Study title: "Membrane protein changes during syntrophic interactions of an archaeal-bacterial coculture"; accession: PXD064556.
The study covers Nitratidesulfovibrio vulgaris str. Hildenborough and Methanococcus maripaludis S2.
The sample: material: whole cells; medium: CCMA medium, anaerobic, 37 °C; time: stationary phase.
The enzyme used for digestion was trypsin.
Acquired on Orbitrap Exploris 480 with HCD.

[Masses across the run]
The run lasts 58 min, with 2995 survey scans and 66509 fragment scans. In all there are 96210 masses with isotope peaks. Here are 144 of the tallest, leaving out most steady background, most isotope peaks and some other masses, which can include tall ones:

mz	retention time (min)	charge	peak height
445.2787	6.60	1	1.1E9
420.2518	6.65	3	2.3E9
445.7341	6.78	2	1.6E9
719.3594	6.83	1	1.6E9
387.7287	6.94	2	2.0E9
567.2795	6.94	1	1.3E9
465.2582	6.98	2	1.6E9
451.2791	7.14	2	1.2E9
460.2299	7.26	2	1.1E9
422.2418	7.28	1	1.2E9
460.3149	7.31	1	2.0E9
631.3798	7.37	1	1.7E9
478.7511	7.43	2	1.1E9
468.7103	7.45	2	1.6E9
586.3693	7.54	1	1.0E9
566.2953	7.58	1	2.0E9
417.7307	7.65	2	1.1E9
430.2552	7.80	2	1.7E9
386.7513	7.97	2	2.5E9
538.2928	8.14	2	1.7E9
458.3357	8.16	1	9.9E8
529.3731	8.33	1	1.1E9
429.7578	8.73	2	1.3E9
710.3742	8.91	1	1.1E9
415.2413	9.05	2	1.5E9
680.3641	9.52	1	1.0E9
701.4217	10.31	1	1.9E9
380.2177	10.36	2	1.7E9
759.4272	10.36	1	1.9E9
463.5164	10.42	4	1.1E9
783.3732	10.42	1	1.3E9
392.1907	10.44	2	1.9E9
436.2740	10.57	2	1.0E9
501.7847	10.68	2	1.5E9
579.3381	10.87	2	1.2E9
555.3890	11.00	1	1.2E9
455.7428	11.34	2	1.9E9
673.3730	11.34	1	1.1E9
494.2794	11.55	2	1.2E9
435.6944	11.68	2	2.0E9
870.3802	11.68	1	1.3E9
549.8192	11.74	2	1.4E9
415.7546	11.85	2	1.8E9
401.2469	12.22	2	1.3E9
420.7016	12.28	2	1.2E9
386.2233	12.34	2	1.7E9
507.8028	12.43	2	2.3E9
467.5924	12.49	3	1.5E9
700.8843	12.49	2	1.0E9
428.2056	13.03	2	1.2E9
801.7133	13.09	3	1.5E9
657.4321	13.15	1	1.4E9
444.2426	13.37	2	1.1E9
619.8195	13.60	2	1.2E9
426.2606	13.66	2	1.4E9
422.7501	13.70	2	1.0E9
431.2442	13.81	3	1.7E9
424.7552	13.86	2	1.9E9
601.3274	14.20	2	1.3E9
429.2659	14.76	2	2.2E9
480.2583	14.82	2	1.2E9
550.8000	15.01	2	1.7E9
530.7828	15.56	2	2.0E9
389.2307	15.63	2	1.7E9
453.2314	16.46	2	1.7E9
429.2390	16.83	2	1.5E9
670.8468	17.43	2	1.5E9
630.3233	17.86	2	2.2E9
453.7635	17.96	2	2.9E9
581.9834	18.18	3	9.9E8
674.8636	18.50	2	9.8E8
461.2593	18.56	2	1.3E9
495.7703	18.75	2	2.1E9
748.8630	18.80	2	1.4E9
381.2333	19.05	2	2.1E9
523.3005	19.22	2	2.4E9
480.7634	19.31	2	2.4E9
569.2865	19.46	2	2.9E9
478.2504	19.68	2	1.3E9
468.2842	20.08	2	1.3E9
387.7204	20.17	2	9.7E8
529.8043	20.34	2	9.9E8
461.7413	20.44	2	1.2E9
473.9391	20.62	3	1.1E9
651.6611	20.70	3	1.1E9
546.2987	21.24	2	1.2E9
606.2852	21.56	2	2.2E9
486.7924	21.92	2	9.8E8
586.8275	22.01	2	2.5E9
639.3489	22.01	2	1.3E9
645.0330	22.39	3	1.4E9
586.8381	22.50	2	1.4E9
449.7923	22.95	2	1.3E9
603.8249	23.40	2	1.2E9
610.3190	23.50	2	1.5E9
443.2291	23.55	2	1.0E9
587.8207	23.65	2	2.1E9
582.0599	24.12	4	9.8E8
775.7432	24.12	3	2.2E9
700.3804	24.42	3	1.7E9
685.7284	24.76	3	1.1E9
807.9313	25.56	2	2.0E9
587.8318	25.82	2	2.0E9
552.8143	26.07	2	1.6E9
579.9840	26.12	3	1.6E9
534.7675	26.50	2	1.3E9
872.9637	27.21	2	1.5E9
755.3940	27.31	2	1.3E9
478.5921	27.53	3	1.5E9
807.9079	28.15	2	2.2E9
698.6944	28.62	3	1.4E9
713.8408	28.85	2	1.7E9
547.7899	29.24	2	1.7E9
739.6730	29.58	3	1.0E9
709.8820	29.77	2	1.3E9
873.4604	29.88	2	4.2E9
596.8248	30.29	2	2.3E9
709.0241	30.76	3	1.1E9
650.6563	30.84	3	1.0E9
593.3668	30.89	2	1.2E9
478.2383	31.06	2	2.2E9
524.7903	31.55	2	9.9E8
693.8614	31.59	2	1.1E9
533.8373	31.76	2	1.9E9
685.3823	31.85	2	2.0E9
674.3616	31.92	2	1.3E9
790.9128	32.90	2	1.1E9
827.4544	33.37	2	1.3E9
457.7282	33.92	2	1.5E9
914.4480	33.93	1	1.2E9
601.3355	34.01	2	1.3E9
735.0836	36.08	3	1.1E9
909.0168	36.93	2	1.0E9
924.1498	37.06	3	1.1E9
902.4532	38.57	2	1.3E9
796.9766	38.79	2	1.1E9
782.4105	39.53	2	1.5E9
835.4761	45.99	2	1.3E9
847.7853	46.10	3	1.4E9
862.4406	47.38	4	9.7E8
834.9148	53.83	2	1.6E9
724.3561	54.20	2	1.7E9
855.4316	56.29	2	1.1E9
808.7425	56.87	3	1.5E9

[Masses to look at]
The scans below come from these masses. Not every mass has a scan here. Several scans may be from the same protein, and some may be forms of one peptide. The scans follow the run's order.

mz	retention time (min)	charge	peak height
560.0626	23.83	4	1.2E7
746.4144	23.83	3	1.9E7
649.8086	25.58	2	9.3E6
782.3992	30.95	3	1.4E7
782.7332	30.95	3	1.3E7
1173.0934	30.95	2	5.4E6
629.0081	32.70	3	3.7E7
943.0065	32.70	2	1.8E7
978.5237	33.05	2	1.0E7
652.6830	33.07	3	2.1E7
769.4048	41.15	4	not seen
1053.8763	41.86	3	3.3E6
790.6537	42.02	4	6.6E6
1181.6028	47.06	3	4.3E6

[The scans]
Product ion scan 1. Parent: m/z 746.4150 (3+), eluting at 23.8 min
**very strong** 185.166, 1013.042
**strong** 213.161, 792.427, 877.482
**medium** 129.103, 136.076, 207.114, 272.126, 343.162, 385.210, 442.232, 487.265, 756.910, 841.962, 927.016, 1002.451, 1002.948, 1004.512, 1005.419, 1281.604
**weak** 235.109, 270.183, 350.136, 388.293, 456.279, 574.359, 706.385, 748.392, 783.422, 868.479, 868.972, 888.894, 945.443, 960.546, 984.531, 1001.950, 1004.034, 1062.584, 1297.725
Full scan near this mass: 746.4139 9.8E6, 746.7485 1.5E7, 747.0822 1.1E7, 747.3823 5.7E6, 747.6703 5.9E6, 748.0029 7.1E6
Likeliest peptide: LVGDVAVATNGSHTDIIADKIK
Confidence: 99%
From: IMP cyclohydrolase (purO, Q6LXN9, Methanococcus maripaludis)
Fragment assignments: 129.103 is y1-H2O+, 185.166 is a2+, 213.161 is b2+, 270.183 is b3+, 272.126 is int(VGD), 343.162 is int(GDVA), 385.210 is b4+, 388.293 is y3+, 574.359 is y5+, 706.385 is y13++, 748.392 is y14-NH3++, 756.910 is y14++, 783.422 is y15-H2O++, 792.427 is y15++, 841.962 is y16++, 868.479 is y17-H2O++, 868.972 is y17-NH3++, 877.482 is y17++, 927.016 is y18++, 984.531 is y19++, 1004.034 is y20-H2O++, 1013.042 is y20++, 1062.584 is y21++, 1297.725 is y12+

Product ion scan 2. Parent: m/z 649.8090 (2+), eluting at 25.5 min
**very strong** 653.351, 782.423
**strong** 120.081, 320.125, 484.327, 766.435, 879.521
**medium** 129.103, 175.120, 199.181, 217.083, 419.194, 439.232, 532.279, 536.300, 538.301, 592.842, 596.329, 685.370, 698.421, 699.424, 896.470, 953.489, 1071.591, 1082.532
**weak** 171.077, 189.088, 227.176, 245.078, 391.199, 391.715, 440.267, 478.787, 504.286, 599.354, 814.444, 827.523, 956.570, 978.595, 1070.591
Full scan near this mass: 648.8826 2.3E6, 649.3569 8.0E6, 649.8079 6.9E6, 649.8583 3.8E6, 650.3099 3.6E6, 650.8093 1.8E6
Likeliest peptide: TDEGNPFVTYR
Confidence: 99%
From: IMP cyclohydrolase (purO, Q6LXN9, Methanococcus maripaludis)
Fragment assignments: 120.081 is imm F, 175.120 is y1+, 189.088 is a2+, 217.083 is b2+, 391.715 is y6++, 439.232 is y3+, 538.301 is y4+, 685.370 is y5+, 782.423 is y6+, 896.470 is y7+, 953.489 is y8+, 1082.532 is y9+
Likely co-fragmented peptide: GDFVLIGHNGIR/2 at m/z 649.36, with 320.125 is b3+, 419.194 is b4+, 532.279 is b5+, 596.329 is y5+, 653.351 is y6+, 766.435 is y7+, 879.521 is y8+, 978.595 is y9+

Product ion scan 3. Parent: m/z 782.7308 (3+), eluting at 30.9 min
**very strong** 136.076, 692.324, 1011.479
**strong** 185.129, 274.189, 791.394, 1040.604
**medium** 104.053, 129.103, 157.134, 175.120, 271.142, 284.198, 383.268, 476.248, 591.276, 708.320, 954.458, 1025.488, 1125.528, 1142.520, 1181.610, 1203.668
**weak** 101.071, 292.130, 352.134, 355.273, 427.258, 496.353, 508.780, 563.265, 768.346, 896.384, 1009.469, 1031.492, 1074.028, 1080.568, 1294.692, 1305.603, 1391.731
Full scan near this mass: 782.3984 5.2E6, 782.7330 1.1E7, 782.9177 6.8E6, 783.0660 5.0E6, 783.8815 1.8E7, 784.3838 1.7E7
Likeliest peptide: IAVVITKDEAYMGYVTDSDVR isolated at M+1
Confidence: 90%
From: IMP cyclohydrolase (purO, Q6LXN9, Methanococcus maripaludis)
Fragment assignments: 104.053 is imm M, 136.076 is imm Y, 157.134 is a2+, 175.120 is y1+, 185.129 is b2+, 274.189 is y2+, 284.198 is b3+, 352.134 is int(YMG), 355.273 is a4+, 383.268 is b4+, 476.248 is y4+, 496.353 is b5+, 591.276 is y5+, 692.324 is y6+, 791.394 is y7+, 954.458 is y8+, 1011.479 is y9+, 1031.492 is y18++, 1040.604 is b10+, 1142.520 is y10+, 1203.668 is b11+, 1391.731 is b13+
Likely co-fragmented peptide: AAQITDATFEASVLK/2 at m/z 782.92, with 271.142 is b3+, 1080.568 is y10+, 1181.610 is y11+, 1294.692 is y12+

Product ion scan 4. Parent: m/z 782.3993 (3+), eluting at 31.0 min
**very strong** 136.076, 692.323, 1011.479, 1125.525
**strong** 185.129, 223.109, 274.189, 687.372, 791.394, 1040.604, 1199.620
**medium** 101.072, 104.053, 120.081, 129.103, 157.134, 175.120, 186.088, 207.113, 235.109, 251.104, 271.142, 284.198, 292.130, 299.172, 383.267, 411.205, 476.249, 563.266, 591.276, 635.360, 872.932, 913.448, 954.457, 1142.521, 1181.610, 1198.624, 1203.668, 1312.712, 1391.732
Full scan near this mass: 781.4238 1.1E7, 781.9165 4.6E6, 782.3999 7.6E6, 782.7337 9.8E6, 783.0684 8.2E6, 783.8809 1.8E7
Likeliest peptide: IAVVITKDEAYMGYVTDSDVR
Confidence: 99%
From: IMP cyclohydrolase (purO, Q6LXN9, Methanococcus maripaludis)
Fragment assignments: 104.053 is imm M, 136.076 is imm Y, 157.134 is a2+, 175.120 is y1+, 185.129 is b2+, 207.113 is int(AY-CO), 235.109 is int(AY), 274.189 is y2+, 284.198 is b3+, 383.267 is b4+, 476.249 is y4+, 591.276 is y5+, 692.323 is y6+, 791.394 is y7+, 954.457 is y8+, 1011.479 is y9+, 1040.604 is b10+, 1142.521 is y10+, 1203.668 is b11+, 1391.732 is b13+

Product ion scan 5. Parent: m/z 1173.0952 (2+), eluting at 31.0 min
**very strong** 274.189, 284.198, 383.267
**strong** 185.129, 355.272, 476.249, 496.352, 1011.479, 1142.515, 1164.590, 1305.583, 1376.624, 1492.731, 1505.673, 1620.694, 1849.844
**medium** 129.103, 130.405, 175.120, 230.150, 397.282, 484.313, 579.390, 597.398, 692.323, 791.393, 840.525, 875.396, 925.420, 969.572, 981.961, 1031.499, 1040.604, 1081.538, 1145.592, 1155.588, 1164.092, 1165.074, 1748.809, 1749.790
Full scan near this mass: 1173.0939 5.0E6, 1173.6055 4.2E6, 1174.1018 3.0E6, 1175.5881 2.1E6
Same neutral mass as scan 4, at another charge and at about the same time. The peaks in common include that scan's b10+, y1+, y2+, y4+, y6+, y7+, y9+ and y10+.
Likeliest peptide: IAVVITKDEAYMGYVTDSDVR
Confidence: 99%
From: IMP cyclohydrolase (purO, Q6LXN9, Methanococcus maripaludis)
Fragment assignments: 175.120 is y1+, 185.129 is b2+, 230.150 is int(TK), 274.189 is y2+, 284.198 is b3+, 355.272 is a4+, 383.267 is b4+, 476.249 is y4+, 496.352 is b5+, 579.390 is b6-H2O+, 597.398 is b6+, 692.323 is y6+, 791.393 is y7+, 840.525 is b8+, 925.420 is y16++, 969.572 is b9+, 981.961 is y17++, 1011.479 is y9+, 1031.499 is y18++, 1040.604 is b10+, 1142.515 is y10+, 1164.092 is precursor-H2O++, 1164.590 is precursor-NH3++, 1305.583 is y11+, 1376.624 is y12+, 1505.673 is y13+, 1620.694 is y14+, 1849.844 is y16+

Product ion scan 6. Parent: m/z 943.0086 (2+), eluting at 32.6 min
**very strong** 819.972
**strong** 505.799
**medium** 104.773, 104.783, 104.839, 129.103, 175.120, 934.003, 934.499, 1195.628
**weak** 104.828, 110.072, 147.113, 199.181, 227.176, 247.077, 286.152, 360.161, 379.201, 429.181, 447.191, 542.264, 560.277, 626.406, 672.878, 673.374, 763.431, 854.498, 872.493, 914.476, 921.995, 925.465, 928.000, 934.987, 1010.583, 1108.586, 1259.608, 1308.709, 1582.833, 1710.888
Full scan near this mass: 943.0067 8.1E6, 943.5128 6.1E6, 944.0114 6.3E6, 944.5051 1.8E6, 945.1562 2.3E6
Likeliest peptide: MDISIISDRNNPLLQR
Confidence: 99%
From: Small ribosomal subunit protein eS24 (rps24e, P61193, Methanococcus maripaludis)
Fragment assignments: 175.120 is y1+, 199.181 is int(II-CO), 227.176 is int(II), 247.077 is b2+, 286.152 is y2-NH3+, 360.161 is b3+, 429.181 is b4-H2O+, 447.191 is b4+, 505.799 is y8++, 542.264 is b5-H2O+, 560.277 is b5+, 626.406 is y5+, 763.431 is y13++, 819.972 is y14++, 854.498 is y7+, 934.003 is precursor-H2O++, 934.499 is precursor-NH3++, 1010.583 is y8+, 1108.586 is y9-NH3+, 1195.628 is y10-NH3+, 1259.608 is b11+, 1308.709 is y11-NH3+, 1582.833 is b14+, 1710.888 is b15+

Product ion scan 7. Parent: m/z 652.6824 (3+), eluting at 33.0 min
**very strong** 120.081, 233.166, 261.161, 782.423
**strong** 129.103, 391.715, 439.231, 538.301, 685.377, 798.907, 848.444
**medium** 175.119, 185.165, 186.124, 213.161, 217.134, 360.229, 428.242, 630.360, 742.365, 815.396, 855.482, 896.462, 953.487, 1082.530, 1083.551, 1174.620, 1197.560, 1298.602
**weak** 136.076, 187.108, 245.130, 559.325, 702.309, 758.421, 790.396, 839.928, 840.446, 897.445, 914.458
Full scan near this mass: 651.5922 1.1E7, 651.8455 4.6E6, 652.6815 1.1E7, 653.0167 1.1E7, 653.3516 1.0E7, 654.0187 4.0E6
Compared with scan 2, this peptide measures about 657.42 Da heavier. The peaks in common include that scan's y1+, y3+, y4+, y6+, y6++, y7+, y8+ and y9+.
Likeliest peptide: FLVLGKTDEGNPFVTYR
Confidence: 99%
From: IMP cyclohydrolase (purO, Q6LXN9, Methanococcus maripaludis)
Fragment assignments: 120.081 is imm F, 136.076 is imm Y, 175.119 is y1+, 185.165 is int(LV-CO), 186.124 is int(GK), 213.161 is int(LV), 217.134 is int(PF-CO), 233.166 is a2+, 245.130 is int(PF), 261.161 is b2+, 360.229 is b3+, 391.715 is y6++, 439.231 is y3+, 538.301 is y4+, 742.365 is y13++, 782.423 is y6+, 790.396 is y14-NH3++, 798.907 is y14++, 839.928 is y15-NH3++, 848.444 is y15++, 896.462 is y7+, 953.487 is y8+, 1082.530 is y9+, 1174.620 is b11+, 1197.560 is y10+, 1298.602 is y11+

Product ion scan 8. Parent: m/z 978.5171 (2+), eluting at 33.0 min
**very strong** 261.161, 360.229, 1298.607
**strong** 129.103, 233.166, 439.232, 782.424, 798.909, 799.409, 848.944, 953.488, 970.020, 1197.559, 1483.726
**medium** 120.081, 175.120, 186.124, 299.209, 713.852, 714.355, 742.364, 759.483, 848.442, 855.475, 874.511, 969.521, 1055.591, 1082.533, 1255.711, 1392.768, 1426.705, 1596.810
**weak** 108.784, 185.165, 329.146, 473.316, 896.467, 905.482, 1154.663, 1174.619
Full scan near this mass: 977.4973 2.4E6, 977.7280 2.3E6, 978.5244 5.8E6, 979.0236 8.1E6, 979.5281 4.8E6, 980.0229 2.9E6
Same neutral mass as scan 7, in a different charge state and at about the same time. The peaks in common include scan 7's y7+, y8+, y9+, y10+, y11+, y13++, y14++ and y15++.
Likeliest peptide: FLVLGKTDEGNPFVTYR
Confidence: 99%
From: IMP cyclohydrolase (purO, Q6LXN9, Methanococcus maripaludis)
Fragment assignments: 120.081 is imm F, 175.120 is y1+, 186.124 is int(GK), 233.166 is a2+, 261.161 is b2+, 299.209 is int(LGK), 360.229 is b3+, 439.232 is y3+, 473.316 is b4+, 713.852 is y12++, 714.355 is y12++ 13C, 742.364 is y13++, 759.483 is b7+, 782.424 is y6+, 798.909 is y14++, 799.409 is y14++ 13C, 848.442 is y15++, 848.944 is y15++ 13C, 874.511 is b8+, 896.467 is y7+, 953.488 is y8+, 969.521 is precursor-H2O++, 970.020 is precursor-H2O++ 13C, 1082.533 is y9+, 1174.619 is b11+, 1197.559 is y10+, 1298.607 is y11+, 1426.705 is y12+, 1483.726 is y13+, 1596.810 is y14+

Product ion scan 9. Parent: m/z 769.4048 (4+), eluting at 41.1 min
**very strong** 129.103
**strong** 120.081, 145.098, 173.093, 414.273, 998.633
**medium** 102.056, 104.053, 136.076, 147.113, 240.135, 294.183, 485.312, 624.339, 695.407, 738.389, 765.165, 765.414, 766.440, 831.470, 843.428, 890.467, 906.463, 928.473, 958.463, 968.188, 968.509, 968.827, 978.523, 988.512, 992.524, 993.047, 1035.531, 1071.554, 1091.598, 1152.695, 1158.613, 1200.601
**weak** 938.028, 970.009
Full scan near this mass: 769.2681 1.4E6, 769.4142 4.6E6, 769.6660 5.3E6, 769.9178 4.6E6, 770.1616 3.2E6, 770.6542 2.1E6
Likeliest peptide: TAEEVTKFVMDYEEFEKPVTAATVLVK
Confidence: 90%
From: IMP cyclohydrolase (purO, Q6LXN9, Methanococcus maripaludis)
Fragment assignments: 102.056 is imm E, 104.053 is imm M, 120.081 is imm F, 129.103 is y1-H2O+, 136.076 is imm Y, 145.098 is a2+, 147.113 is y1+, 173.093 is b2+, 766.440 is y14++, 906.463 is b8+, 970.009 is y17++, 988.512 is b9-NH3+, 998.633 is y10+, 1035.531 is y18++, 1158.613 is y20++
Likely co-fragmented peptide: AGRIENTSELEKELDGLKIDDVEIIFK/4 at m/z 769.41, with 294.183 is y2+, 958.463 is b9+, 978.523 is y8+, 1071.554 is b10+, 1091.598 is y9+

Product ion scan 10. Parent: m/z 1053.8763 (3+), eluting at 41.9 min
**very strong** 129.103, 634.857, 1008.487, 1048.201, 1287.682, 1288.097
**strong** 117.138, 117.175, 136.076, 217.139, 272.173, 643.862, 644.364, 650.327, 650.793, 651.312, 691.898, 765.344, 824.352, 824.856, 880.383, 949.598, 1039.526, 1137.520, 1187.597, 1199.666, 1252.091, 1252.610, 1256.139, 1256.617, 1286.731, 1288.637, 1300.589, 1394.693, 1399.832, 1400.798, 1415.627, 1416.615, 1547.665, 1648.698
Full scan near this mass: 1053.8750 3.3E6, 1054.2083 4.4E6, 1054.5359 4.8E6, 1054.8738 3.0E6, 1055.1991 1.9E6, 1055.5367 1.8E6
Likeliest peptide: LGLPIRDALSYSLLTMDYEKDDYNTPR
Confidence: 90%
From: IMP cyclohydrolase (purO, Q6LXN9, Methanococcus maripaludis)
Fragment assignments: 136.076 is imm Y, 272.173 is y2+, 634.857 is b12-H2O++, 643.862 is b12++, 644.364 is b12++ 13C, 650.327 is y5+, 650.793 is y10++, 691.898 is b13-NH3++, 765.344 is y6+, 824.352 is y13++, 824.856 is y13++ 13C, 880.383 is y7+, 949.598 is b9+, 1008.487 is y8+, 1048.201 is precursor-NH3+++, 1137.520 is y9+, 1199.666 is b11+, 1286.731 is b12+, 1300.589 is y10+, 1415.627 is y11+

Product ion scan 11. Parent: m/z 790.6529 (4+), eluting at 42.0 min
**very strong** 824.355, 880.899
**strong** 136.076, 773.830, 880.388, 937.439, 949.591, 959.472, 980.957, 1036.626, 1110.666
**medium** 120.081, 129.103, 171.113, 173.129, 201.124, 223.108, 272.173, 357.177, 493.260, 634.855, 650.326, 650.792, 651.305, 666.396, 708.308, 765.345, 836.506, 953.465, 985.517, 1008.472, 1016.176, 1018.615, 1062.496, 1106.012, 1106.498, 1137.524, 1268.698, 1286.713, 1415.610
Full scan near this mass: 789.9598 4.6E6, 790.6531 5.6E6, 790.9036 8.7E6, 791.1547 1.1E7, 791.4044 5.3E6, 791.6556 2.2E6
Same neutral mass as scan 10, at another charge and at about the same time. Shared peaks include that scan's y5+, y6+, y7+, y8+, y9+, y10++, y11+ and y13++.
Likeliest peptide: LGLPIRDALSYSLLTMDYEKDDYNTPR
Confidence: 99%
From: IMP cyclohydrolase (purO, Q6LXN9, Methanococcus maripaludis)
Fragment assignments: 136.076 is imm Y, 171.113 is b2+, 173.129 is int(LS-CO), 201.124 is int(LS), 272.173 is y2+, 634.855 is b12-H2O++, 650.326 is y5+, 650.792 is y10++, 666.396 is int(PIRDAL), 708.308 is y11++, 765.345 is y6+, 773.830 is y12++, 824.355 is y13++, 836.506 is b8+, 880.388 is y7+, 880.899 is y14++, 937.439 is y15++, 949.591 is b9+, 959.472 is y24+++, 980.957 is y16++, 1008.472 is y8+, 1016.176 is y26+++, 1018.615 is b10-H2O+, 1036.626 is b10+, 1062.496 is y17++, 1106.012 is y18++, 1137.524 is y9+, 1268.698 is b12-H2O+, 1286.713 is b12+, 1415.610 is y11+

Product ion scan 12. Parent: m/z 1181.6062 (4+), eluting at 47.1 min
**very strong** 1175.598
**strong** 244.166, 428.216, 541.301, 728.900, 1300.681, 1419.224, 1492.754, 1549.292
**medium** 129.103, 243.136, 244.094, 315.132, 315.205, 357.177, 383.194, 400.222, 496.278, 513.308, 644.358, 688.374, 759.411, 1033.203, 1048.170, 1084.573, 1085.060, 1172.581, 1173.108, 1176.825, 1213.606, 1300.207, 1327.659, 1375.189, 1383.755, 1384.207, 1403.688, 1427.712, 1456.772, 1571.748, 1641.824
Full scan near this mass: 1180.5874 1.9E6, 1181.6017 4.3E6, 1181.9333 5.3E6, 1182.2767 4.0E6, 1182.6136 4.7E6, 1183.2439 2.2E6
Likeliest peptide: unassigned

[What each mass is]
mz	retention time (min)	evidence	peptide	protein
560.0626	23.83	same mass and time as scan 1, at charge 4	LVGDVAVATNGSHTDIIADKIK	purO
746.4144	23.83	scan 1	LVGDVAVATNGSHTDIIADKIK	purO
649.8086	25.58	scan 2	TDEGNPFVTYR	purO
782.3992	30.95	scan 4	IAVVITKDEAYMGYVTDSDVR	purO
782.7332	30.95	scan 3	IAVVITKDEAYMGYVTDSDVR isolated at M+1	purO
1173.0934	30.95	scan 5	IAVVITKDEAYMGYVTDSDVR	purO
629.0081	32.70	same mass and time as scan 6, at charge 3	MDISIISDRNNPLLQR	rps24e
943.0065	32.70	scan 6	MDISIISDRNNPLLQR	rps24e
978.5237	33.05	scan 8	FLVLGKTDEGNPFVTYR	purO
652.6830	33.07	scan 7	FLVLGKTDEGNPFVTYR	purO
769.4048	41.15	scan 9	TAEEVTKFVMDYEEFEKPVTAATVLVK	purO
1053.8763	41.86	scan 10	LGLPIRDALSYSLLTMDYEKDDYNTPR	purO
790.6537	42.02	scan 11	LGLPIRDALSYSLLTMDYEKDDYNTPR	purO
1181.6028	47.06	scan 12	unlabelled	-

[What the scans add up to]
- Scans 1, 2, 3, 4, 5, 7, 8, 9, 10 and 11: 6 peptides of IMP cyclohydrolase (purO, Q6LXN9, Methanococcus maripaludis). These scans cover residues 6-22, 64-133 and 167-193 of its 201 residues.